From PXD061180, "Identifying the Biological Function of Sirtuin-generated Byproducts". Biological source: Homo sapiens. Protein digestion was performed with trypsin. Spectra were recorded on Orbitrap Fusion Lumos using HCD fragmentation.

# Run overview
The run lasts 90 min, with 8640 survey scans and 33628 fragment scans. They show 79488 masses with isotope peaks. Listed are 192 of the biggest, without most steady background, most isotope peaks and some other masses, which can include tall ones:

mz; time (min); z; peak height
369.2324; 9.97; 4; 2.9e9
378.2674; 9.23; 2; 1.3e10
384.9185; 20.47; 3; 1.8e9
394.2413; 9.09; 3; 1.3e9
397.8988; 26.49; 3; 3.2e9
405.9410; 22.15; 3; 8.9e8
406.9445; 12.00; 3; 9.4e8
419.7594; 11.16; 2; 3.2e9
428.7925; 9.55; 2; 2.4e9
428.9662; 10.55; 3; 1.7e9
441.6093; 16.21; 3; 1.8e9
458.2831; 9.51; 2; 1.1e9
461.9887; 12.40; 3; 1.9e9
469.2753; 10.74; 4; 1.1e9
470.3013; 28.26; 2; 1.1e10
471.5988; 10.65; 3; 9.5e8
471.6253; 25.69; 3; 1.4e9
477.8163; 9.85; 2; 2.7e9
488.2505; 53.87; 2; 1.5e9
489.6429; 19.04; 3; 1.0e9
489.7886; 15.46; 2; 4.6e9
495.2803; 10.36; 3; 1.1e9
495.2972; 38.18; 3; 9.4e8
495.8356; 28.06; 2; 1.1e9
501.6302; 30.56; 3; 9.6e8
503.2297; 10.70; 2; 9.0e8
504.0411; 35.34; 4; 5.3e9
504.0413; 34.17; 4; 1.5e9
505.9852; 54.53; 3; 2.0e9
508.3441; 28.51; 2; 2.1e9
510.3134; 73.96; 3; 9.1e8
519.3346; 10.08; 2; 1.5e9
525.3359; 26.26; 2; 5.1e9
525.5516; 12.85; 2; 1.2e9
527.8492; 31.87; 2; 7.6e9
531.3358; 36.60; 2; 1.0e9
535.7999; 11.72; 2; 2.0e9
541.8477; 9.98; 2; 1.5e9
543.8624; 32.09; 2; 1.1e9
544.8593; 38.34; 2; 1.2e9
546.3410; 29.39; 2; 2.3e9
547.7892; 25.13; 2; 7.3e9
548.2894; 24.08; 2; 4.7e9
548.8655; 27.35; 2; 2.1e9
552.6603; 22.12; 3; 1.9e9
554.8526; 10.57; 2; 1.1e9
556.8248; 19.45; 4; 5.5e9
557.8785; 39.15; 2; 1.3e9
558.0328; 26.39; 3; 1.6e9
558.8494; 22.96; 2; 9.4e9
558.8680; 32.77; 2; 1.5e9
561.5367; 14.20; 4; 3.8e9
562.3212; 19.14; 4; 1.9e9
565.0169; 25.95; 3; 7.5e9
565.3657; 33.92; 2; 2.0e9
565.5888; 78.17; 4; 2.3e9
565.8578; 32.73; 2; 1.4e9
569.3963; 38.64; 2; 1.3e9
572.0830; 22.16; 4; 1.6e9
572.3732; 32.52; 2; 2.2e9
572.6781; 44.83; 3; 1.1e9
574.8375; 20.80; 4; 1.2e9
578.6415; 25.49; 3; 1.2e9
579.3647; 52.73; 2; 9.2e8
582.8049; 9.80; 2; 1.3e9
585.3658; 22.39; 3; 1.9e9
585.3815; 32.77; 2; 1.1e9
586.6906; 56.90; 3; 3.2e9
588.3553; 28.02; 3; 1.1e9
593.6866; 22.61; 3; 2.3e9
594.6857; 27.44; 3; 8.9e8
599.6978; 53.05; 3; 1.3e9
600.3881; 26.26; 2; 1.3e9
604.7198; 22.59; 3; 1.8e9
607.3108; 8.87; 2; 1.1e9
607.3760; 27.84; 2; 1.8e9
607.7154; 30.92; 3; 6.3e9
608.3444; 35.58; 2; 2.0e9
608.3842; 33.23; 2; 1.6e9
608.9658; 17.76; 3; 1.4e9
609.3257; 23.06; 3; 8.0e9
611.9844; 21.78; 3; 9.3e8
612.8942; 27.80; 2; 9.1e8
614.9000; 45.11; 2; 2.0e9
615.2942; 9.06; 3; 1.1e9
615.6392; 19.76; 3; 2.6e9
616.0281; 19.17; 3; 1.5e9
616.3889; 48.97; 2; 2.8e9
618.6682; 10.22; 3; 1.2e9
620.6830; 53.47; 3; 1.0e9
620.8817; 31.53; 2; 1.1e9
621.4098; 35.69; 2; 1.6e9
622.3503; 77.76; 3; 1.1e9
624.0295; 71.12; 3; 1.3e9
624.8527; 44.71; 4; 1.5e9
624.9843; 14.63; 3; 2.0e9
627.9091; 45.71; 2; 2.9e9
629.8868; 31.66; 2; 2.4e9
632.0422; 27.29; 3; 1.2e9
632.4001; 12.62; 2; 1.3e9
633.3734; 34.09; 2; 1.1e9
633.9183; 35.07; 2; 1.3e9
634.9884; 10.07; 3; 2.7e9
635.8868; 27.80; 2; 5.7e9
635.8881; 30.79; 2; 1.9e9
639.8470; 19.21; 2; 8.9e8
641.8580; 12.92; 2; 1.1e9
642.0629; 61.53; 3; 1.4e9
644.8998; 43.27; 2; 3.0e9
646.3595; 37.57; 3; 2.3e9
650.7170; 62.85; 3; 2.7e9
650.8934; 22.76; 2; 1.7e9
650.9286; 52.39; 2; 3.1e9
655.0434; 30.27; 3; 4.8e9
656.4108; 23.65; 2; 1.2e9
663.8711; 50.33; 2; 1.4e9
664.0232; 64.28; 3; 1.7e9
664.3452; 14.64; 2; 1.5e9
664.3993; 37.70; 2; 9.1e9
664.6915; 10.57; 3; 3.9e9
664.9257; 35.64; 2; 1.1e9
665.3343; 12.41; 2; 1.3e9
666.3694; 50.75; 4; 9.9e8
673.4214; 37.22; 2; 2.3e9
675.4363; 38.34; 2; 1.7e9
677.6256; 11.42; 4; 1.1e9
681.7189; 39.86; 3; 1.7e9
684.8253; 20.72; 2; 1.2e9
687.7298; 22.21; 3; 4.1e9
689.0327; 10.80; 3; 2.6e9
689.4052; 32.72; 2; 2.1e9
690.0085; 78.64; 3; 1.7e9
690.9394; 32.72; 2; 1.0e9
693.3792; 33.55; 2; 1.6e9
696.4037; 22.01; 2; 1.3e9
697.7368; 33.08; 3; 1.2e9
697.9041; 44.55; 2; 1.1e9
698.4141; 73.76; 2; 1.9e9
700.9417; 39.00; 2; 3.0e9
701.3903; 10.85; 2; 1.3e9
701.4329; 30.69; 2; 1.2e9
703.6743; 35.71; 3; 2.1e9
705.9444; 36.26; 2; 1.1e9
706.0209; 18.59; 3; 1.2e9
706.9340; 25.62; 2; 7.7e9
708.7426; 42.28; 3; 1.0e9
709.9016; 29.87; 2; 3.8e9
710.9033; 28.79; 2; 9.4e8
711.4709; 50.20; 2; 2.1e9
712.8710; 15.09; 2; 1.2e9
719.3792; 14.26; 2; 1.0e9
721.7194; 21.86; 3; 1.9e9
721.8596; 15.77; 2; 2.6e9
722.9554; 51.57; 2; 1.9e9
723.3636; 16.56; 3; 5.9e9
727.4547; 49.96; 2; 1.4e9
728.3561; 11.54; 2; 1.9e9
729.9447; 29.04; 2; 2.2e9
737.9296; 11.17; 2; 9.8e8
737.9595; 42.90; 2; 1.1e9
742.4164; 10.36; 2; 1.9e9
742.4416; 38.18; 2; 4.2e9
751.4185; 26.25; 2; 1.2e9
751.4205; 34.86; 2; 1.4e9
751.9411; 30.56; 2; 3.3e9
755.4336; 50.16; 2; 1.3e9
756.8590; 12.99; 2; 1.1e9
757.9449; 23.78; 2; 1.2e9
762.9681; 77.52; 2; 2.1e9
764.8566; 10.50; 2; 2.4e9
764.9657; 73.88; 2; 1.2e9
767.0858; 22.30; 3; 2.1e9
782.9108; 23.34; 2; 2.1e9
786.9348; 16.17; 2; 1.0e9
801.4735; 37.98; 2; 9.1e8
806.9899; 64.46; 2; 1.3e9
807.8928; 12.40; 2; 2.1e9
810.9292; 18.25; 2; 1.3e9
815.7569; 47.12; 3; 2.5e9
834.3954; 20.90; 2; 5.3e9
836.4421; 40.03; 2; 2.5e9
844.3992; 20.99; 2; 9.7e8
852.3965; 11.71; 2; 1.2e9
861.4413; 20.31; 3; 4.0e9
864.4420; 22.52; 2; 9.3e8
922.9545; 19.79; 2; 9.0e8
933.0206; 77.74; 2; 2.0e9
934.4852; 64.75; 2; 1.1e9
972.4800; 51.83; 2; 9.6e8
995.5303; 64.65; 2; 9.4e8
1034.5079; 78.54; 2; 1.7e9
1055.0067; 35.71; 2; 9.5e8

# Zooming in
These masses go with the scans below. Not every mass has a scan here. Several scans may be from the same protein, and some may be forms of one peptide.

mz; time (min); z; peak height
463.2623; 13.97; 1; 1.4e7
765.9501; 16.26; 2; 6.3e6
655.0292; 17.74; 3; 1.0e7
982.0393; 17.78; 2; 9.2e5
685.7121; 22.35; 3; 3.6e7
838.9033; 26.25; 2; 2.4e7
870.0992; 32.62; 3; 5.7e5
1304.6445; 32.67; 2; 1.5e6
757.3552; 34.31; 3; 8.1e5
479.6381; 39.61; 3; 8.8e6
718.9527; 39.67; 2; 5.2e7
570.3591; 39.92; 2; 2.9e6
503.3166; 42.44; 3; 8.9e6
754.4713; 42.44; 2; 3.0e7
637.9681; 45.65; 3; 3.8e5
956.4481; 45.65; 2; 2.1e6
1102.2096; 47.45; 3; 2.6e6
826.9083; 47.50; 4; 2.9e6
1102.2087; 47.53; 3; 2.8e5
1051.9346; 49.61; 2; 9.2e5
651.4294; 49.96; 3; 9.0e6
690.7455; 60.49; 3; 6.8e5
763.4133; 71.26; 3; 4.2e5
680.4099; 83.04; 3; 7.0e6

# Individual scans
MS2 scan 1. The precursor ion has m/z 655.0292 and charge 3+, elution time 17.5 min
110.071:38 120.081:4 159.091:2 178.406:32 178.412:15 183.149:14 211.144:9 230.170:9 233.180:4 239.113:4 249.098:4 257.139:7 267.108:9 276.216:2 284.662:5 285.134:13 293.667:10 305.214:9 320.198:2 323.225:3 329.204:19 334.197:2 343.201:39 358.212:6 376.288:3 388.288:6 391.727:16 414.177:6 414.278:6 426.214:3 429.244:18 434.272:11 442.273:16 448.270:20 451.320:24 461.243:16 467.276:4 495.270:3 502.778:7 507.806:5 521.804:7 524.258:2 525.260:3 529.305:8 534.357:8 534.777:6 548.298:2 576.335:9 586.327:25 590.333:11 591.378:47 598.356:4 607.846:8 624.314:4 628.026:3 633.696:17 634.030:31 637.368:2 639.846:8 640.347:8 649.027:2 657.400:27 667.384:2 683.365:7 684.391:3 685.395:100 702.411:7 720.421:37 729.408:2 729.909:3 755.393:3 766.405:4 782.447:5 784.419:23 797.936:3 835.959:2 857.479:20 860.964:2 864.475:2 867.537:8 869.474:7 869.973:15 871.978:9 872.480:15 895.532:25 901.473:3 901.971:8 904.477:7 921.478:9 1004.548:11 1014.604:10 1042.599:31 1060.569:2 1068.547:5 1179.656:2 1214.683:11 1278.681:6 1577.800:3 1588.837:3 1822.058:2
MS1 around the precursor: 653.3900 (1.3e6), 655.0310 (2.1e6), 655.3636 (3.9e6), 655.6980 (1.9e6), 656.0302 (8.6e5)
Leading candidate: [+304.2071]-HSGVPIFHEGM[+15.9949]K[+304.2071] (confidence 0.99)
What each peak is: {"110.071": "imm H", "120.081": "imm F", "183.149": "PI-CO internal", "211.144": "PI internal", "239.113": "HE-CO internal", "249.098": "HE-H2O internal", "257.139": "FH-CO internal", "267.108": "HE internal", "284.662": "b(3)-H2O^2+", "285.134": "FH internal", "293.667": "b(3)^2+", "305.214": "cleaved tag", "334.197": "b(4)-H2O^2+", "343.201": "b(4)^2+", "358.212": "PIF internal", "391.727": "b(5)^2+", "414.177": "FHE internal", "414.278": "a(1)", "429.244": "y(5)-CH4SO^2+", "442.273": "b(1)", "448.270": "b(6)^2+", "451.320": "y(1)", "461.243": "y(5)^2+", "495.270": "PIFH internal", "502.778": "y(6)-CH4SO^2+", "521.804": "b(7)^2+", "529.305": "b(2)", "534.357": "y(2)-CH4SO", "534.777": "y(6)^2+", "586.327": "b(3)", "590.333": "b(8)^2+", "591.378": "y(3)-CH4SO", "598.356": "y(2)", "607.846": "y(8)-CH4SO^2+", "624.314": "PIFHE internal", "633.696": "precursor-CH4SO^3+", "634.030": "precursor-CH4SO^3+ 13C", "637.368": "y(3)-H2O", "639.846": "y(8)^2+", "640.347": "y(8)^2+ 13C", "649.027": "precursor-H2O^3+", "657.400": "a(4)", "667.384": "b(4)-H2O", "683.365": "b(10)^2+", "685.395": "b(4)", "720.421": "y(4)-CH4SO", "766.405": "y(4)-H2O", "782.447": "b(5)", "784.419": "y(4)", "857.479": "y(5)-CH4SO", "867.537": "a(6)", "895.532": "b(6)", "921.478": "y(5)", "1004.548": "y(6)-CH4SO", "1014.604": "a(7)", "1042.599": "b(7)", "1068.547": "y(6)", "1179.656": "b(8)", "1214.683": "y(8)-CH4SO", "1278.681": "y(8)"}

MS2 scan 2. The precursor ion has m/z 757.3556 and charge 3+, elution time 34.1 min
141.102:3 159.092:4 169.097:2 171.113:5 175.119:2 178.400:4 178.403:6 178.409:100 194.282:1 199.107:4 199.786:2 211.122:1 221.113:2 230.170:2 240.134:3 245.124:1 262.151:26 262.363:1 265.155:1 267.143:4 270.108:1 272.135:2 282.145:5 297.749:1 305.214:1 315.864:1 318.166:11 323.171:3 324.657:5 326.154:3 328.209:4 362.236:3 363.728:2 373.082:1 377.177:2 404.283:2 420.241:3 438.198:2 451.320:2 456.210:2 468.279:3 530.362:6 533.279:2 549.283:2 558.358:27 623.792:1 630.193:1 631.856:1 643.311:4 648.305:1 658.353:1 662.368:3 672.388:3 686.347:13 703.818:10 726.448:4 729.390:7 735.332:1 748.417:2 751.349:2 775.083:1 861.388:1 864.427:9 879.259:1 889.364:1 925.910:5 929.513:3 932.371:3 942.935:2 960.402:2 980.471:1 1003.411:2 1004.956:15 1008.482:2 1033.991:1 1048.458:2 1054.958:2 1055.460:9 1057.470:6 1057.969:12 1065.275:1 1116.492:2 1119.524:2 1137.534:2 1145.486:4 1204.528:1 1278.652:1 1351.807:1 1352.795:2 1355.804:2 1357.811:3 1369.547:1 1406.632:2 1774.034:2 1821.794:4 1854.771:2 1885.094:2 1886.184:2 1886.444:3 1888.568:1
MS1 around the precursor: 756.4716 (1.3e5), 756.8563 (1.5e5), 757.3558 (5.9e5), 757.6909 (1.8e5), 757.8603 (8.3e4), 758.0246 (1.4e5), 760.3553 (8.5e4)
Leading candidate: [+304.2071]-DELSDWSLAGEDDRDSR (confidence 0.99)
What each peak is: {"159.092": "imm W", "175.119": "y(1)", "245.124": "y(2)-NH3", "262.151": "y(2)", "267.143": "y(4)^2+", "305.214": "cleaved tag", "324.657": "y(5)^2+", "377.177": "y(3)", "420.241": "b(1)", "533.279": "y(4)", "549.283": "b(2)", "648.305": "y(5)", "662.368": "b(3)", "703.818": "y(12)^2+", "751.349": "precursor-H2O^3+", "861.388": "y(15)^2+", "864.427": "b(5)", "925.910": "y(16)^2+", "932.371": "y(8)-NH3", "1003.411": "y(9)-NH3", "1004.956": "b(15)^2+", "1116.492": "y(10)-NH3", "1119.524": "b(7)-H2O", "1137.534": "b(7)", "1406.632": "y(12)"}

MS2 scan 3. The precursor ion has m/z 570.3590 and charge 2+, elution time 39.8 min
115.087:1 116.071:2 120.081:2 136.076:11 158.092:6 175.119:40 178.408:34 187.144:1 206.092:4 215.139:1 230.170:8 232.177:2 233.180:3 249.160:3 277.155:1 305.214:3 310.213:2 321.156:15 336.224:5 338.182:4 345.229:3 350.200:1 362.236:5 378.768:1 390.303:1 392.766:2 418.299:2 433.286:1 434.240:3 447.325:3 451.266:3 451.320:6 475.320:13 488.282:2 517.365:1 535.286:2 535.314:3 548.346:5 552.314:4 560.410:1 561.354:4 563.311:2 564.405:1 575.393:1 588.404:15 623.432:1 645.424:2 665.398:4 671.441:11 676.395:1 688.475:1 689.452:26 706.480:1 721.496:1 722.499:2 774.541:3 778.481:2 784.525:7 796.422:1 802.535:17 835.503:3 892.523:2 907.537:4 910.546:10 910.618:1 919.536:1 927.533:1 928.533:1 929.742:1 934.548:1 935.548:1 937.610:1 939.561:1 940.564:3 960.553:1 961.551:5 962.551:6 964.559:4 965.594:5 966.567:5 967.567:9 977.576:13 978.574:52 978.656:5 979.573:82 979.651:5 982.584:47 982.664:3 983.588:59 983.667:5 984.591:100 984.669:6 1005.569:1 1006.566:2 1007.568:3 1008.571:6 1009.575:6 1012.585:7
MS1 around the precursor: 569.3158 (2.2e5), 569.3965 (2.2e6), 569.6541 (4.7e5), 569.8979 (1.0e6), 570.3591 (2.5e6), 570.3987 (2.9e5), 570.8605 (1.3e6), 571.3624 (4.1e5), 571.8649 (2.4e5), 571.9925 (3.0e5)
Leading candidate: [+304.2071]-GIITLYR (confidence 0.99)
What each peak is: {"136.076": "imm Y", "158.092": "y(1)-NH3", "175.119": "y(1)", "305.214": "cleaved tag", "321.156": "y(2)-NH3", "338.182": "y(2)", "362.236": "b(1)", "434.240": "y(3)-NH3", "447.325": "a(2)", "451.266": "y(3)", "475.320": "b(2)", "535.286": "y(4)-NH3", "552.314": "y(4)", "560.410": "a(3)", "561.354": "precursor-H2O^2+", "588.404": "b(3)", "665.398": "y(5)", "671.441": "b(4)-H2O", "689.452": "b(4)", "774.541": "a(5)", "778.481": "y(6)", "784.525": "b(5)-H2O", "802.535": "b(5)", "937.610": "a(6)", "965.594": "b(6)"}

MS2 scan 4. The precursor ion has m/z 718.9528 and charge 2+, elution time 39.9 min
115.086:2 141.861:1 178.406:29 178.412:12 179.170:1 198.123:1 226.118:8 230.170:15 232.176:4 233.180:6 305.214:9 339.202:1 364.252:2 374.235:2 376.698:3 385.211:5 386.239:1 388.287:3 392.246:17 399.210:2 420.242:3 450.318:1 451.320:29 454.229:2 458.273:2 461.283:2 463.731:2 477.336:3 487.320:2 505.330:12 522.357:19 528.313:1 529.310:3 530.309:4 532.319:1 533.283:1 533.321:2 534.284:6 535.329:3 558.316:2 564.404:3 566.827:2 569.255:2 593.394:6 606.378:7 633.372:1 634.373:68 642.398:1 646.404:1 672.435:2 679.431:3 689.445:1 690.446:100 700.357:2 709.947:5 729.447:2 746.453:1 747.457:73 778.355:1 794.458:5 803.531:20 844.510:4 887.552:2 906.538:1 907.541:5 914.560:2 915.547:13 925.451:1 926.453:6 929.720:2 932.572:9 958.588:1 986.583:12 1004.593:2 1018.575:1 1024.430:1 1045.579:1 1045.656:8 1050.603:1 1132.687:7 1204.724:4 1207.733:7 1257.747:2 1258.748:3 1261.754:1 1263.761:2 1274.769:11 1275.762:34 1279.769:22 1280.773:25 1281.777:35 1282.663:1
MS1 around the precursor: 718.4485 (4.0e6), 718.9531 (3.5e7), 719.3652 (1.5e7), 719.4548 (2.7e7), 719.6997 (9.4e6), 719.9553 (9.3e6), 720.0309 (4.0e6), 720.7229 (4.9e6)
Leading candidate: [+304.2071]-SLELPAAK[+304.2071] (confidence 0.99)
What each peak is: {"305.214": "cleaved tag", "364.252": "a(1)", "392.246": "b(1)", "451.320": "y(1)", "458.273": "y(6)-NH3^2+", "477.336": "a(2)", "487.320": "b(2)-H2O", "505.330": "b(2)", "522.357": "y(2)", "593.394": "y(3)", "606.378": "a(3)", "634.373": "b(3)", "672.435": "y(4)-H2O", "690.446": "y(4)", "709.947": "precursor-H2O^2+", "729.447": "b(4)-H2O", "747.457": "b(4)", "803.531": "y(5)", "844.510": "b(5)", "887.552": "a(6)", "914.560": "y(6)-H2O", "915.547": "b(6)", "932.572": "y(6)", "958.588": "a(7)", "986.583": "b(7)", "1045.656": "y(7)"}

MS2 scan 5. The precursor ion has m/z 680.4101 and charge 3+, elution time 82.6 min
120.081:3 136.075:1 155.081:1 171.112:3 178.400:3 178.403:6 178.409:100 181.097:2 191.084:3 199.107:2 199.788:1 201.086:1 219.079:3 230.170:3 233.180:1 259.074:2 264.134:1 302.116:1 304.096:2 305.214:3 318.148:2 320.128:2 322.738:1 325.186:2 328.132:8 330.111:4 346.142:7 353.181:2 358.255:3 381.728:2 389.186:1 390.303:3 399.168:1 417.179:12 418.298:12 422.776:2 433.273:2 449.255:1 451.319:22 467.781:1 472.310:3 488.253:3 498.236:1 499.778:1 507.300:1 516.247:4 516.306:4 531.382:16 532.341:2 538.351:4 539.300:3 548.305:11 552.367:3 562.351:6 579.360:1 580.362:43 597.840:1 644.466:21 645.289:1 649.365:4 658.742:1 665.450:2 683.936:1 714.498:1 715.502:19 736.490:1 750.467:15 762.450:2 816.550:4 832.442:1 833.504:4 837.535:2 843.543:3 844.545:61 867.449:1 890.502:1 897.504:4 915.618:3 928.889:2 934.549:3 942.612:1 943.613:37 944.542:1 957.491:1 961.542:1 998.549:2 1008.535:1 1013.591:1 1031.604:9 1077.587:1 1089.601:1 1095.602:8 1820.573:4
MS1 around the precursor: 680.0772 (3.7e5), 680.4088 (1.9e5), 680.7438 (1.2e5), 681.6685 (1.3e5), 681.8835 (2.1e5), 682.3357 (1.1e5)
Leading candidate: [+304.2071]-C[+57.0215]LALQAQITALTK[+304.2071] (confidence 0.85); another sequence or form (confidence 0.15)
What each peak is: {"305.214": "cleaved tag", "451.319": "y(1)", "552.367": "y(2)", "649.365": "b(3)", "665.450": "y(3)", "736.490": "y(4)", "762.450": "b(4)", "837.535": "y(5)", "890.502": "b(5)", "961.542": "b(6)", "1089.601": "b(7)"}

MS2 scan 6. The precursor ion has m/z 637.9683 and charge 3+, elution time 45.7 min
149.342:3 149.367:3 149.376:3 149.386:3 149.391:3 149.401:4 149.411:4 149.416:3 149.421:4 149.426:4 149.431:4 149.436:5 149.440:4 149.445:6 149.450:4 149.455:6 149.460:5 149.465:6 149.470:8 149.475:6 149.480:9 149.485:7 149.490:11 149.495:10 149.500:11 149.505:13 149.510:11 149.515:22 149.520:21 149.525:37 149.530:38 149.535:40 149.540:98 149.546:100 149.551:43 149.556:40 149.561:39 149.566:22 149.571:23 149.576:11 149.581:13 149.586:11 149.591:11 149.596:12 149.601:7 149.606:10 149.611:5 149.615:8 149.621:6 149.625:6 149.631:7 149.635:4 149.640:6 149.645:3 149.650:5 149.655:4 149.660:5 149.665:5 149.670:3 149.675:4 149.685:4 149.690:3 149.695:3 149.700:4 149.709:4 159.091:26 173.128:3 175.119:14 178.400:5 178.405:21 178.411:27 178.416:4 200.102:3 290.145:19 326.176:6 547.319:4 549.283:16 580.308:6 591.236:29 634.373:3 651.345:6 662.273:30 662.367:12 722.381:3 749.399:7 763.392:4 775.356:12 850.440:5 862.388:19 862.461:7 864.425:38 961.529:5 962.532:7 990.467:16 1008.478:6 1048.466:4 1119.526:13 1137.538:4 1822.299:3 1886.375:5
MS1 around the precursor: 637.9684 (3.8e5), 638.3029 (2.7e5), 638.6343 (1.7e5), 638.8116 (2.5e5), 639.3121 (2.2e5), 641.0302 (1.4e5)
Relative to scan 2, this peptide measures about 358.16 Da lighter. Recurring here: scan 2's b(2), b(3), b(5), b(7) and y(1). Shifted by that mass: scan 2's y(5) to 290.145 (y(2) here), y(12) to 1048.466 (y(9) here).
Leading candidate: [+304.2071]-DELSDWSLAGEDDR (confidence 0.99)
What each peak is: {"159.091": "imm W", "175.119": "y(1)", "290.145": "y(2)", "549.283": "b(2)", "591.236": "y(5)", "634.373": "a(3)", "662.273": "y(6)", "662.367": "b(3)", "749.399": "b(4)", "775.356": "y(7)", "862.388": "y(8)", "864.425": "b(5)", "1048.466": "y(9)", "1119.526": "b(7)-H2O", "1137.538": "b(7)"}
Probably mixed in: [+304.2071]-AM[+15.9949]GAAQVVVTDLSATR [z=3] - y(5) 547.319, b(3) 580.308, b(4) 651.345, b(5) 722.381, y(7) 763.392, b(6) 850.440, y(8) 862.461, y(9) 961.529

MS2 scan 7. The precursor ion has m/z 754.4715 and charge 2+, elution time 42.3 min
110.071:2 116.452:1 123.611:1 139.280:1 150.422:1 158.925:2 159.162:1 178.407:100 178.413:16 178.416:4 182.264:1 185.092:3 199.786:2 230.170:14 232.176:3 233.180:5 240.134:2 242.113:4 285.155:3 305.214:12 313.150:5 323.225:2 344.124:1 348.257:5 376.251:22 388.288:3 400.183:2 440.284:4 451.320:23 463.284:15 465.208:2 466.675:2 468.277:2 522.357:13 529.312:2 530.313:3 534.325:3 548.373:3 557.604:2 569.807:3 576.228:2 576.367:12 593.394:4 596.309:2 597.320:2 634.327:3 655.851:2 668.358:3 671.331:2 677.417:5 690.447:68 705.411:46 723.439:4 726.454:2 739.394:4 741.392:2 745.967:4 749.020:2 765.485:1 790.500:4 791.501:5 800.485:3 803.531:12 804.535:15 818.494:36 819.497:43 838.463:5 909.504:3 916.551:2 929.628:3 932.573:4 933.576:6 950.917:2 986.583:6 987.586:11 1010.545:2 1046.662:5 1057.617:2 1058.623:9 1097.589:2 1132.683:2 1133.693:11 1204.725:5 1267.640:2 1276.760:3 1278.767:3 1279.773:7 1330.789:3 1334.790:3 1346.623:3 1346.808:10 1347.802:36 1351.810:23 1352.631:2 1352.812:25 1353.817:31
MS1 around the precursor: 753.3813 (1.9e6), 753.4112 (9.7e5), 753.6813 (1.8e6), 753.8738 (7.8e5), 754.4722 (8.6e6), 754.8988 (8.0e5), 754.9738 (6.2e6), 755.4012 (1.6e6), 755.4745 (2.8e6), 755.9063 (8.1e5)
Relative to scan 4, this peptide measures about 71.04 Da heavier. Recurring here: that scan's y(1), y(2), y(3), y(4), y(5) and y(6). Moved by the same mass: scan 4's b(1) to 463.284 (b(2) here), b(2) to 576.367 (b(3) here), b(3) to 705.411 (b(4) here), b(4) to 818.494 (b(5) here), b(6) to 986.583 (b(7) here).
Leading candidate: [+304.2071]-ASLELPAAK[+304.2071] (confidence 0.99)
What each peak is: {"240.134": "PAA internal", "305.214": "cleaved tag", "348.257": "a(1)", "376.251": "b(1)", "451.320": "y(1)", "463.284": "b(2)", "522.357": "y(2)", "548.373": "a(3)", "576.367": "b(3)", "593.394": "y(3)", "677.417": "a(4)", "690.447": "y(4)", "705.411": "b(4)", "790.500": "a(5)", "800.485": "b(5)-H2O", "803.531": "y(5)", "818.494": "b(5)", "932.573": "y(6)", "986.583": "b(7)", "1057.617": "b(8)", "1132.683": "y(8)"}

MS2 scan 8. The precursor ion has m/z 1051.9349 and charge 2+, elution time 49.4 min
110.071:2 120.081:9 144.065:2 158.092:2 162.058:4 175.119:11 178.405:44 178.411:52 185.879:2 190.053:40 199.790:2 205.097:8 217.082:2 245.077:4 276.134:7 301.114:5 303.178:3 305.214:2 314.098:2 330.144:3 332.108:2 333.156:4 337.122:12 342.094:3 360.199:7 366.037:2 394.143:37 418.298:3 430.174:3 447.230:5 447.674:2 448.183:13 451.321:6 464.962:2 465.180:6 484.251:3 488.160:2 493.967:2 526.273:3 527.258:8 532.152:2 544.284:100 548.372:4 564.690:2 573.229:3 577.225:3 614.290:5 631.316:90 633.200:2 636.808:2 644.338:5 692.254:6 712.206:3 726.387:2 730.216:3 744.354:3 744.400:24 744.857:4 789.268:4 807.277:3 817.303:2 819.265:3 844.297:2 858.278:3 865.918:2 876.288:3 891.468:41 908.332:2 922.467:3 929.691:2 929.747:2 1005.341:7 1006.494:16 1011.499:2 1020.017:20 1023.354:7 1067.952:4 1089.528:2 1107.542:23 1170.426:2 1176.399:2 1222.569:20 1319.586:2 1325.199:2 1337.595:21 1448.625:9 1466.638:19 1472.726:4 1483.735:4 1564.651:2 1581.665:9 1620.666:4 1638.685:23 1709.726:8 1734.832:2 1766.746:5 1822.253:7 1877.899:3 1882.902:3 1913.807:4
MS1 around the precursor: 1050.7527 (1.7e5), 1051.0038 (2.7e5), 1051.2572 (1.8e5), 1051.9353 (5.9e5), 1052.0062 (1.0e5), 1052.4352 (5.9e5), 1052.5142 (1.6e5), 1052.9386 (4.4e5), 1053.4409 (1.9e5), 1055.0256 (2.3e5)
Leading candidate: [+42.0106]-M[+15.9949]FGAGDEDDTDFLSPSGGAR (confidence 0.99)
What each peak is: {"120.081": "imm F", "158.092": "y(1)-NH3", "162.058": "a(1)", "175.119": "y(1)", "190.053": "b(1)", "205.097": "FG internal", "217.082": "DT internal", "245.077": "DE internal", "276.134": "FGA internal", "301.114": "GAGD internal", "303.178": "y(3)", "314.098": "DDT-H2O internal", "330.144": "b(3)-CH4SO", "332.108": "DDT internal", "333.156": "FGAG internal", "337.122": "b(2)", "360.199": "y(4)", "394.143": "b(3)", "447.230": "y(5)", "465.180": "b(4)", "526.273": "y(6)-H2O", "527.258": "y(6)-NH3", "544.284": "y(6)", "573.229": "b(6)-CH4SO", "614.290": "y(7)-NH3", "631.316": "y(7)", "726.387": "y(8)-H2O", "744.400": "y(8)", "817.303": "b(8)-CH4SO", "891.468": "y(9)", "1006.494": "y(10)", "1089.528": "y(11)-H2O", "1107.542": "y(11)", "1222.569": "y(12)", "1319.586": "y(13)-H2O", "1337.595": "y(13)", "1448.625": "y(14)-H2O", "1466.638": "y(14)", "1564.651": "y(15)-NH3", "1581.665": "y(15)", "1620.666": "y(16)-H2O", "1638.685": "y(16)", "1709.726": "y(17)", "1766.746": "y(18)", "1913.807": "y(19)"}

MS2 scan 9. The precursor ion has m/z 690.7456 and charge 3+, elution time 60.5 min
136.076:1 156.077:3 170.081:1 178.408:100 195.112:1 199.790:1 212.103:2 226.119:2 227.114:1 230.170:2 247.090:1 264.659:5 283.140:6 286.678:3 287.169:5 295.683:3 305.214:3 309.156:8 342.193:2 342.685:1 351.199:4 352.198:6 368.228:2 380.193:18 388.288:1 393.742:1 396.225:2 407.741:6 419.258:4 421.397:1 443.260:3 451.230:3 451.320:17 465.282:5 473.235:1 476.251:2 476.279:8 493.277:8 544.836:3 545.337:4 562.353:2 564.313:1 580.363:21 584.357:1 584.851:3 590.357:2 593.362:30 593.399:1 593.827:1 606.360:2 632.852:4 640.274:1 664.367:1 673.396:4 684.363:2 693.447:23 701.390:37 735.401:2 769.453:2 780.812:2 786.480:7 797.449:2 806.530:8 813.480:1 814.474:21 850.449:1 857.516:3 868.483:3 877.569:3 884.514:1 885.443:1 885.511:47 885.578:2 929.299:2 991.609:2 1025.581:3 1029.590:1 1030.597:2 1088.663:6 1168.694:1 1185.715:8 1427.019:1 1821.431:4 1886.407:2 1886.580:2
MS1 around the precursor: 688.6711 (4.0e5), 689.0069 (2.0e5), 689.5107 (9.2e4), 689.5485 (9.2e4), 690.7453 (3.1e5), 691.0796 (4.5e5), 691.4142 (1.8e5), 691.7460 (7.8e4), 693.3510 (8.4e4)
Leading candidate: [+304.2071]-NGPQIAPPNAILEK[+304.2071] (confidence 0.99)
What each peak is: {"195.112": "PP internal", "212.103": "PN internal", "226.119": "PQ internal", "283.140": "GPQ internal", "305.214": "cleaved tag", "309.156": "PPN internal", "380.193": "APPN internal", "396.225": "GPQI internal", "419.258": "b(1)", "451.320": "y(1)", "476.279": "b(2)", "493.277": "PPNAI internal", "544.836": "y(7)^2+", "545.337": "a(3)", "562.353": "y(2)-H2O", "580.363": "y(2)", "584.357": "y(8)-H2O^2+", "584.851": "y(8)-NH3^2+", "593.362": "y(8)^2+", "606.360": "PPNAIL internal", "673.396": "a(4)", "684.363": "b(4)-NH3", "693.447": "y(3)", "701.390": "b(4)", "786.480": "a(5)", "797.449": "b(5)-NH3", "806.530": "y(4)", "814.474": "b(5)", "857.516": "a(6)", "868.483": "b(6)-NH3", "877.569": "y(5)", "885.511": "b(6)", "991.609": "y(6)", "1088.663": "y(7)", "1168.694": "y(8)-NH3", "1185.715": "y(8)"}

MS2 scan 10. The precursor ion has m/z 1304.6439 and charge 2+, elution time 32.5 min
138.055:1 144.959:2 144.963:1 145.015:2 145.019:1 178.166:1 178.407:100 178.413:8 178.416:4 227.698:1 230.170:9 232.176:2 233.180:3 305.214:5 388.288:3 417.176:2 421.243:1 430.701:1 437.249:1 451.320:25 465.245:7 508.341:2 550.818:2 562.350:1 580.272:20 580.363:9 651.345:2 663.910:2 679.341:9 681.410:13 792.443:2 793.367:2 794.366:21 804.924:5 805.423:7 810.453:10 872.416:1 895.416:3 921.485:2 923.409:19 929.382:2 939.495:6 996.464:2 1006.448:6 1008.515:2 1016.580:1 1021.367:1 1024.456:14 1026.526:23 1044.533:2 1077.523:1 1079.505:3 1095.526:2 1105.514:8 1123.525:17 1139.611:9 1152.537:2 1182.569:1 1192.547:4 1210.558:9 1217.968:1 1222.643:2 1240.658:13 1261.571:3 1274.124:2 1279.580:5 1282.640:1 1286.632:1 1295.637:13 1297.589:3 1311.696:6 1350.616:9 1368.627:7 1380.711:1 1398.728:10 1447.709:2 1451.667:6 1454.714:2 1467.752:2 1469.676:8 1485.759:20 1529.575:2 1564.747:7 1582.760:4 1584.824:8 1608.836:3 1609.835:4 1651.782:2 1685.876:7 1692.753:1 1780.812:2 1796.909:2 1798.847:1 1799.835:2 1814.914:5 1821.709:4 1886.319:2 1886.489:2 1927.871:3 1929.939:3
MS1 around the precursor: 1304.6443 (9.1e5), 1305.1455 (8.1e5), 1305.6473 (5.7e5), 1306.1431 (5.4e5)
Leading candidate: [+304.2071]-C[+57.0215]DVDETVSSATLSEETEK[+304.2071] (confidence 0.99)
What each peak is: {"305.214": "cleaved tag", "437.249": "a(1)", "451.320": "y(1)", "465.245": "b(1)", "562.350": "y(2)-H2O", "580.272": "b(2)", "580.363": "y(2)", "651.345": "a(3)", "679.341": "b(3)", "681.410": "y(3)", "792.443": "y(4)-H2O", "794.366": "b(4)", "810.453": "y(4)", "895.416": "a(5)", "921.485": "y(5)-H2O", "923.409": "b(5)", "939.495": "y(5)", "996.464": "a(6)", "1006.448": "b(6)-H2O", "1008.515": "y(6)-H2O", "1024.456": "b(6)", "1026.526": "y(6)", "1095.526": "a(7)", "1105.514": "b(7)-H2O", "1123.525": "b(7)", "1139.611": "y(7)", "1182.569": "a(8)", "1192.547": "b(8)-H2O", "1210.558": "b(8)", "1222.643": "y(8)-H2O", "1240.658": "y(8)", "1279.580": "b(9)-H2O", "1295.637": "precursor-H2O^2+", "1297.589": "b(9)", "1311.696": "y(9)", "1350.616": "b(10)-H2O", "1368.627": "b(10)", "1380.711": "y(10)-H2O", "1398.728": "y(10)", "1451.667": "b(11)-H2O", "1467.752": "y(11)-H2O", "1469.676": "b(11)", "1485.759": "y(11)", "1564.747": "b(12)-H2O", "1582.760": "b(12)", "1584.824": "y(12)", "1651.782": "b(13)-H2O", "1685.876": "y(13)", "1780.812": "b(14)-H2O", "1796.909": "y(14)-H2O", "1798.847": "b(14)", "1799.835": "b(14) 13C", "1814.914": "y(14)", "1927.871": "b(15)", "1929.939": "y(15)"}

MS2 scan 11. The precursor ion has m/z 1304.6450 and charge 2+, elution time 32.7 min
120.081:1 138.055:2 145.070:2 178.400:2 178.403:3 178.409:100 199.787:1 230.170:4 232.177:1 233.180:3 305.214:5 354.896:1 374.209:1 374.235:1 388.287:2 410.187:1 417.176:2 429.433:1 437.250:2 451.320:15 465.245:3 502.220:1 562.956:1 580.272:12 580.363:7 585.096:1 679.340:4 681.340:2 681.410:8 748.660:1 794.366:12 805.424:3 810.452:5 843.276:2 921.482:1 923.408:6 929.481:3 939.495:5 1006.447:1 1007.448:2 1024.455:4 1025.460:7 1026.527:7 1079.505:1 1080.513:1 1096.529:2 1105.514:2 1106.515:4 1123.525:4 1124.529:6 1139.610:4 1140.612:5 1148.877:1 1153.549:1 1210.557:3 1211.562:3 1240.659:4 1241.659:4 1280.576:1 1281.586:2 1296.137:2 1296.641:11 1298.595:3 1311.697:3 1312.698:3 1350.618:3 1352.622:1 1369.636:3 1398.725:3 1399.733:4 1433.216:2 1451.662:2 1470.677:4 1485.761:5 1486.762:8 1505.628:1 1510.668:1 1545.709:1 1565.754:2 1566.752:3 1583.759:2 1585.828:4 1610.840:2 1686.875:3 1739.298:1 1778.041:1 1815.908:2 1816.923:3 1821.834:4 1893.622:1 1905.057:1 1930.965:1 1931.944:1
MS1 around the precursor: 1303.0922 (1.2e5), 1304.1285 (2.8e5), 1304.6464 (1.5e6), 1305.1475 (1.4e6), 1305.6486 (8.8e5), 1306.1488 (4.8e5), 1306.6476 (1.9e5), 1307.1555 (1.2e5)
Same precursor as scan 10 and at about the same time. Shared peaks include scan 10's y(4), y(5), y(6), y(7), y(8), y(9), y(10) and y(11).
Leading candidate: [+304.2071]-C[+57.0215]DVDETVSSATLSEETEK[+304.2071] (confidence 0.99)
What each peak is: {"305.214": "cleaved tag", "437.250": "a(1)", "451.320": "y(1)", "465.245": "b(1)", "580.272": "b(2)", "580.363": "y(2)", "679.340": "b(3)", "681.410": "y(3)", "794.366": "b(4)", "810.452": "y(4)", "921.482": "y(5)-H2O", "923.408": "b(5)", "939.495": "y(5)", "1006.447": "b(6)-H2O", "1024.455": "b(6)", "1026.527": "y(6)", "1105.514": "b(7)-H2O", "1123.525": "b(7)", "1124.529": "b(7) 13C", "1139.610": "y(7)", "1140.612": "y(7) 13C", "1210.557": "b(8)", "1211.562": "b(8) 13C", "1240.659": "y(8)", "1241.659": "y(8) 13C", "1296.137": "precursor-NH3^2+", "1311.697": "y(9)", "1312.698": "y(9) 13C", "1350.618": "b(10)-H2O", "1398.725": "y(10)", "1399.733": "y(10) 13C", "1451.662": "b(11)-H2O", "1485.761": "y(11)", "1486.762": "y(11) 13C"}

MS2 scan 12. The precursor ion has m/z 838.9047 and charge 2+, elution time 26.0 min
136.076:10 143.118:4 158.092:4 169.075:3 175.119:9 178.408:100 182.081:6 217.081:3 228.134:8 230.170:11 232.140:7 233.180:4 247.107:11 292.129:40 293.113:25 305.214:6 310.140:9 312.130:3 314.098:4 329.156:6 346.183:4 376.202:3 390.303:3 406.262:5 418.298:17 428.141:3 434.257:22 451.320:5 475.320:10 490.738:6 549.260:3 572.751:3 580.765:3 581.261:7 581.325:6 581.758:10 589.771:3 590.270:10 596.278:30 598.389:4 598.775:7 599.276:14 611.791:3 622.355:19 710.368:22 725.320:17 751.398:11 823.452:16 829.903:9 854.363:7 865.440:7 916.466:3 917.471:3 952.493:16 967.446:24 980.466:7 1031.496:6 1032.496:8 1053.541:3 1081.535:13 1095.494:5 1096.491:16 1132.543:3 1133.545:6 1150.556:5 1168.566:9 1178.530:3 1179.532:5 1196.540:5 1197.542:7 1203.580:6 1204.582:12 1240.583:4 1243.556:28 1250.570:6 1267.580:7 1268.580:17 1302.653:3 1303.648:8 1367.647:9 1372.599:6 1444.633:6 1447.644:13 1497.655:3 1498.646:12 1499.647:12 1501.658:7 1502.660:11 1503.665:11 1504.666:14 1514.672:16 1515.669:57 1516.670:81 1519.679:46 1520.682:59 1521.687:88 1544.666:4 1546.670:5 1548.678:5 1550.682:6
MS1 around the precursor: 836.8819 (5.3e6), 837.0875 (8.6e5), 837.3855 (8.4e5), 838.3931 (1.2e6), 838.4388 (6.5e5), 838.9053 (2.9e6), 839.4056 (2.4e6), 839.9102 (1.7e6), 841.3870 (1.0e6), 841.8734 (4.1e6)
Leading candidate: [+304.2071]-EFELEESYNGR (confidence 0.99)
What each peak is: {"136.076": "imm Y", "158.092": "y(1)-NH3", "175.119": "y(1)", "232.140": "y(2)", "305.214": "cleaved tag", "329.156": "y(3)-NH3", "346.183": "y(3)", "406.262": "a(1)", "434.257": "b(1)", "581.325": "b(2)", "596.278": "y(5)", "710.368": "b(3)", "725.320": "y(6)", "823.452": "b(4)", "829.903": "precursor-H2O^2+", "854.363": "y(7)", "952.493": "b(5)", "967.446": "y(8)", "1053.541": "a(6)", "1081.535": "b(6)", "1096.491": "y(9)", "1150.556": "b(7)-H2O", "1168.566": "b(7)", "1243.556": "y(10)"}

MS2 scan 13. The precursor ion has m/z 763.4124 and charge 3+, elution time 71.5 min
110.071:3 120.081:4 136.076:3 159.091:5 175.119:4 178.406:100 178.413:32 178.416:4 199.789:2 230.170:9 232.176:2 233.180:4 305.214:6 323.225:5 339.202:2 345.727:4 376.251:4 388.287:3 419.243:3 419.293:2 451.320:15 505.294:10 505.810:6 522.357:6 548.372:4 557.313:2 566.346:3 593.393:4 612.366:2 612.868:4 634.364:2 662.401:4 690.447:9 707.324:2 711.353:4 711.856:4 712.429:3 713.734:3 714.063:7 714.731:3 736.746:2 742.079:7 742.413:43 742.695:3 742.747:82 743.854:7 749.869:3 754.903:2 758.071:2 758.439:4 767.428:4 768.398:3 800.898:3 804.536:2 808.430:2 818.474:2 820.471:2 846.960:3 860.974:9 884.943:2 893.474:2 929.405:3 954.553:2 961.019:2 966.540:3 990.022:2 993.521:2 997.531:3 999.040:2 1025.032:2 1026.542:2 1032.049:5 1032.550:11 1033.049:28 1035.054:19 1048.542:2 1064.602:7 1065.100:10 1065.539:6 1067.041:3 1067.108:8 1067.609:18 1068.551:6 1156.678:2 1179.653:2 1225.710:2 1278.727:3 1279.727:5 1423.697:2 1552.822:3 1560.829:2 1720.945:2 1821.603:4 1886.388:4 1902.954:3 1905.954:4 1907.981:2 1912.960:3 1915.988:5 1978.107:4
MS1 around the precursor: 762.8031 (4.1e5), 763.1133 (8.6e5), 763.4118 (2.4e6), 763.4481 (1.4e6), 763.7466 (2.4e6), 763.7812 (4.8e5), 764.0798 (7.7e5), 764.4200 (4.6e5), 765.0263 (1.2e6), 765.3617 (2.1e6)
Leading candidate: [+304.2071]-AEPM[+15.9949]QWASLELPAAK[+304.2071] and a sodium ion in place of a proton (+21.982 Da), position not fixed by the fragments (confidence 0.40); another sequence or form (confidence 0.60)
What each peak is: {"159.091": "imm W", "305.214": "cleaved tag", "345.727": "y(4)^2+", "376.251": "b(1)", "451.320": "y(1)", "505.294": "b(2)", "522.357": "y(2)", "593.393": "y(3)", "690.447": "y(4)", "742.079": "precursor-CH4SO^3+", "954.553": "y(6)", "1225.710": "y(9)", "1912.960": "y(14)"}

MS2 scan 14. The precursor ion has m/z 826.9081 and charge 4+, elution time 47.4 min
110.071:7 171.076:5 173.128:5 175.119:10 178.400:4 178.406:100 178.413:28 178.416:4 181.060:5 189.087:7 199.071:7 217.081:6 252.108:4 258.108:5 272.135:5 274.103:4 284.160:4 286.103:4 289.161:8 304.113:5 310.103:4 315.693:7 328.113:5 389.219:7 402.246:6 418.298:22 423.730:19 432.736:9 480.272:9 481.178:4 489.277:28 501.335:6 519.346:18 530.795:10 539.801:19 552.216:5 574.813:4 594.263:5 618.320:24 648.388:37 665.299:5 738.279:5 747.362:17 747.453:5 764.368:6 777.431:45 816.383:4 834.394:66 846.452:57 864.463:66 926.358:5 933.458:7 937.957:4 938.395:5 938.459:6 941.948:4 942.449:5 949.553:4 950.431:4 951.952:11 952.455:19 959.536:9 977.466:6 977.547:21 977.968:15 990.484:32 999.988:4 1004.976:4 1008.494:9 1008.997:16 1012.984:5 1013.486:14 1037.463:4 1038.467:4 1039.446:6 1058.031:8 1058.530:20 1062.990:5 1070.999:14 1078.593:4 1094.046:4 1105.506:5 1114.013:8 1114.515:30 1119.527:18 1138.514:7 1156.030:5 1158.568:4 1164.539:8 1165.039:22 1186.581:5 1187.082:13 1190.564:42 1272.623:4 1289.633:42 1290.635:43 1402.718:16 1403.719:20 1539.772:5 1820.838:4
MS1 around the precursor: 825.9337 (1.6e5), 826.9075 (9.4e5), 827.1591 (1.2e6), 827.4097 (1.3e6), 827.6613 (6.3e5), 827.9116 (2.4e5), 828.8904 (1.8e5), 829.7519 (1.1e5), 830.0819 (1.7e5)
Leading candidate: [+304.2071]-LTEESLTSDAANDNHIVAEGVSEESLNR (confidence 0.99)
What each peak is: {"110.071": "imm H", "171.076": "TS-H2O internal", "175.119": "y(1)", "189.087": "TS internal", "199.071": "ES-H2O internal", "217.081": "ES internal", "252.108": "NH internal", "258.108": "DAA internal", "272.135": "y(2)-NH3", "274.103": "SDA internal", "286.103": "TSD-H2O internal", "289.161": "y(2)", "304.113": "TSD internal", "402.246": "y(3)", "418.298": "b(1)", "481.178": "NDNH internal", "489.277": "y(4)", "501.335": "b(2)-H2O", "519.346": "b(2)", "618.320": "y(5)", "648.388": "b(3)", "747.362": "y(6)", "777.431": "b(4)", "816.383": "y(7)-H2O", "834.394": "y(7)", "846.452": "b(5)-H2O", "864.463": "b(5)", "933.458": "y(8)", "941.948": "y(17)^2+", "942.449": "y(17)^2+ 13C", "949.553": "a(6)", "951.952": "b(15)^2+", "952.455": "b(15)^2+ 13C", "959.536": "b(6)-H2O", "977.466": "y(18)^2+", "977.547": "b(6)", "990.484": "y(9)", "999.988": "b(16)-NH3^2+", "1008.494": "b(16)^2+", "1008.997": "b(16)^2+ 13C", "1012.984": "y(19)^2+", "1058.031": "b(17)^2+", "1078.593": "b(7)", "1105.506": "y(21)-NH3^2+", "1114.013": "y(21)^2+", "1119.527": "y(10)", "1156.030": "y(22)-NH3^2+", "1164.539": "y(22)^2+", "1165.039": "y(22)^2+ 13C", "1186.581": "b(20)^2+", "1190.564": "y(11)", "1289.633": "y(12)", "1290.635": "y(12) 13C", "1402.718": "y(13)", "1403.719": "y(13) 13C", "1539.772": "y(14)"}

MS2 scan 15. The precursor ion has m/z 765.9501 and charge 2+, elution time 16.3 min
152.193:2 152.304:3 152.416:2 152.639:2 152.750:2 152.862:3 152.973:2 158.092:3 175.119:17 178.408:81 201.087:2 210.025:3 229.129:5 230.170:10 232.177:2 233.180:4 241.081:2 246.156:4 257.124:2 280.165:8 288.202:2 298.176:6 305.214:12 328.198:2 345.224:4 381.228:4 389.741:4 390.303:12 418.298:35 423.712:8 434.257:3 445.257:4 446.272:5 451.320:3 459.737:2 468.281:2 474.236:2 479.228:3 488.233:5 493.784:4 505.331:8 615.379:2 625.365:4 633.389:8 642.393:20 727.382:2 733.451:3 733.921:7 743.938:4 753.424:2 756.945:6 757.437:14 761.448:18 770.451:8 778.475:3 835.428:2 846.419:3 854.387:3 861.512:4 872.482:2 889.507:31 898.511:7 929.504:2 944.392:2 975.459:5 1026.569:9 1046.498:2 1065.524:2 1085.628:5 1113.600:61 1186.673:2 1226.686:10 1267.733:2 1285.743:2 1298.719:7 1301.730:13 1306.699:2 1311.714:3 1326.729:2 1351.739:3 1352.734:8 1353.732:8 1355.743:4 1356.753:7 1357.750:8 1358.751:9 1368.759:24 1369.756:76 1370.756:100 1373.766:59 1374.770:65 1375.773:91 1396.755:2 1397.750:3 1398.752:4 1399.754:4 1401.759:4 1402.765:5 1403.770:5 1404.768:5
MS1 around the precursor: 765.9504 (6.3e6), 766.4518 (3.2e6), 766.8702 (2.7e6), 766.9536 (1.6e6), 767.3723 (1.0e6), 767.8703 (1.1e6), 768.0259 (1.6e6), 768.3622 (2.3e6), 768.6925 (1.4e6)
Leading candidate: [+304.2071]-ISQQQPVTVAR (confidence 0.99)
What each peak is: {"158.092": "y(1)-NH3", "175.119": "y(1)", "229.129": "y(2)-NH3", "246.156": "y(2)", "280.165": "PVT-H2O internal", "298.176": "PVT internal", "305.214": "cleaved tag", "328.198": "y(3)-NH3", "345.224": "y(3)", "390.303": "a(1)", "418.298": "b(1)", "446.272": "y(4)", "468.281": "PVTVA internal", "505.331": "b(2)", "615.379": "b(3)-H2O", "625.365": "y(6)-NH3", "633.389": "b(3)", "642.393": "y(6)", "733.451": "a(4)", "753.424": "y(7)-NH3", "756.945": "precursor-H2O^2+", "757.437": "precursor-NH3^2+", "761.448": "b(4)", "770.451": "y(7)", "861.512": "a(5)", "872.482": "b(5)-NH3", "889.507": "b(5)", "898.511": "y(8)", "1026.569": "y(9)", "1085.628": "b(7)", "1113.600": "y(10)", "1186.673": "b(8)", "1267.733": "b(9)-H2O", "1285.743": "b(9)"}

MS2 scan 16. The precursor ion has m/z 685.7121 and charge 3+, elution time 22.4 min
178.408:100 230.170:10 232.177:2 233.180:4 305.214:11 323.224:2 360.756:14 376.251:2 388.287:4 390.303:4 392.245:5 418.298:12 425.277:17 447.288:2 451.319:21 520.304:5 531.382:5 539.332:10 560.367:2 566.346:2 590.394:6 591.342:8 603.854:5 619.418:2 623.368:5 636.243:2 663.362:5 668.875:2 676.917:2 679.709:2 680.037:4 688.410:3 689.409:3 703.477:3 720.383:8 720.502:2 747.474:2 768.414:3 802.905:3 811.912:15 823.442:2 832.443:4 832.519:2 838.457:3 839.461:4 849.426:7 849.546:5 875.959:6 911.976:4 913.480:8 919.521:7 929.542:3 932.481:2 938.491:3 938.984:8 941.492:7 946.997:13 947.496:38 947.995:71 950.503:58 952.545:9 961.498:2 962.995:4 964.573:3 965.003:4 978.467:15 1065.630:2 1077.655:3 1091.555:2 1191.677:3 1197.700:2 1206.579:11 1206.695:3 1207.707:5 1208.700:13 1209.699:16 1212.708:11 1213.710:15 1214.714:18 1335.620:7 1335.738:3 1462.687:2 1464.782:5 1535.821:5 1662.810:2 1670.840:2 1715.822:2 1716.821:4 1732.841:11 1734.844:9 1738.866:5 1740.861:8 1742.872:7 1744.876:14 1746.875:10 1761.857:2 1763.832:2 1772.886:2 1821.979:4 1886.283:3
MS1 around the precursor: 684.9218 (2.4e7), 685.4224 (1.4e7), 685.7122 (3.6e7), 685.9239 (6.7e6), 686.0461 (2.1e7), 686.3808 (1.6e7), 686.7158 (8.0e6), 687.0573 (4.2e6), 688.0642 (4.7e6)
Leading candidate: [+304.2071]-SQAEEEIDEIRK[+304.2071] (confidence 0.99)
What each peak is: {"305.214": "cleaved tag", "360.756": "y(3)^2+", "392.245": "b(1)", "425.277": "y(4)^2+", "451.319": "y(1)", "520.304": "b(2)", "539.332": "y(6)^2+", "590.394": "y(2)-NH3", "591.342": "b(3)", "603.854": "y(7)^2+", "679.709": "precursor-H2O^3+", "680.037": "precursor-NH3^3+", "703.477": "y(3)-NH3", "720.383": "b(4)", "720.502": "y(3)", "768.414": "y(10)^2+", "802.905": "b(11)^2+", "823.442": "y(11)-H2O^2+", "832.443": "y(11)^2+", "832.519": "y(4)-NH3", "849.426": "b(5)", "849.546": "y(4)", "964.573": "y(5)", "978.467": "b(6)", "1077.655": "y(6)", "1091.555": "b(7)", "1206.579": "b(8)", "1206.695": "y(7)", "1335.620": "b(9)", "1335.738": "y(8)", "1464.782": "y(9)", "1535.821": "y(10)"}

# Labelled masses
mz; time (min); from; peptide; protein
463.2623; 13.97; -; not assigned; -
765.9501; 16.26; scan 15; [+304.2071]-ISQQQPVTVAR; FKBP15
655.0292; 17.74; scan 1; [+304.2071]-HSGVPIFHEGM[+15.9949]K[+304.2071]; CHORDC1
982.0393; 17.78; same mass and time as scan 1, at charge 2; [+304.2071]-HSGVPIFHEGM[+15.9949]K[+304.2071]; CHORDC1
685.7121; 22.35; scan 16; [+304.2071]-SQAEEEIDEIRK[+304.2071]; FKBP15
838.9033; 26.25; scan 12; [+304.2071]-EFELEESYNGR; FKBP15
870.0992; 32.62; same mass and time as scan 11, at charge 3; [+304.2071]-C[+57.0215]DVDETVSSATLSEETEK[+304.2071]; BTAF1
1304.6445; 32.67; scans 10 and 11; [+304.2071]-C[+57.0215]DVDETVSSATLSEETEK[+304.2071]; BTAF1
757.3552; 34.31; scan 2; [+304.2071]-DELSDWSLAGEDDRDSR; FXR1
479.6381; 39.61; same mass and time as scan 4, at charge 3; [+304.2071]-SLELPAAK[+304.2071]; CHORDC1
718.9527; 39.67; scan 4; [+304.2071]-SLELPAAK[+304.2071]; CHORDC1
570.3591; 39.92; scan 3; [+304.2071]-GIITLYR; BTAF1
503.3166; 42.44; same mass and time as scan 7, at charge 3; [+304.2071]-ASLELPAAK[+304.2071]; CHORDC1
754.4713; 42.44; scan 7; [+304.2071]-ASLELPAAK[+304.2071]; CHORDC1
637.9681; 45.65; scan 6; [+304.2071]-DELSDWSLAGEDDR; FXR1
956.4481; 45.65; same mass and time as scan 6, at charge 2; [+304.2071]-DELSDWSLAGEDDR; FXR1
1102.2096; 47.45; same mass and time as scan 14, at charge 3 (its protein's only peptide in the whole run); [+304.2071]-LTEESLTSDAANDNHIVAEGVSEESLNR; TTC39C (rests on one peptide)
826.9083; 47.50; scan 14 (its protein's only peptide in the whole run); [+304.2071]-LTEESLTSDAANDNHIVAEGVSEESLNR; TTC39C (rests on one peptide)
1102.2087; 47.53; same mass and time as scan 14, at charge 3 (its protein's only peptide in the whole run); [+304.2071]-LTEESLTSDAANDNHIVAEGVSEESLNR; TTC39C (rests on one peptide)
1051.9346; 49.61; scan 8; [+42.0106]-M[+15.9949]FGAGDEDDTDFLSPSGGAR; FKBP15
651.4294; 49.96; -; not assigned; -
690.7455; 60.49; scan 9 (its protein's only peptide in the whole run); [+304.2071]-NGPQIAPPNAILEK[+304.2071]; CERS6 (rests on one peptide)
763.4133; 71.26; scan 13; [+304.2071]-AEPM[+15.9949]QWASLELPAAK[+304.2071] and a sodium ion in place of a proton (+21.982 Da), position not fixed by the fragments (only a guess); CHORDC1, if the peptide is right
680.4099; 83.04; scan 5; [+304.2071]-C[+57.0215]LALQAQITALTK[+304.2071]; FKBP15

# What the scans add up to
- Scans 1, 4 and 7: 3 peptides of Cysteine and histidine-rich domain-containing protein 1 (CHORDC1, Q9UHD1). These scans cover residues 179-190 and 313-321 of its 332 residues. Scan 13 may belong here too.
- Scans 2 and 6: 2 peptides of RNA-binding protein FXR1 (FXR1, P51114). These scans cover residues 417-433 of its 621 residues.
- Scans 3, 10 and 11: 2 peptides of TATA-binding protein-associated factor 172 (BTAF1, O14981). These scans cover residues 969-975 and 1542-1559 of its 1849 residues.
- Scans 5, 8, 12, 15 and 16: 5 peptides of FK506-binding protein 15 (FKBP15, Q5T1M5). These scans cover residues 1-20, 115-125, 755-766, 845-857 and 901-911 of its 1219 residues.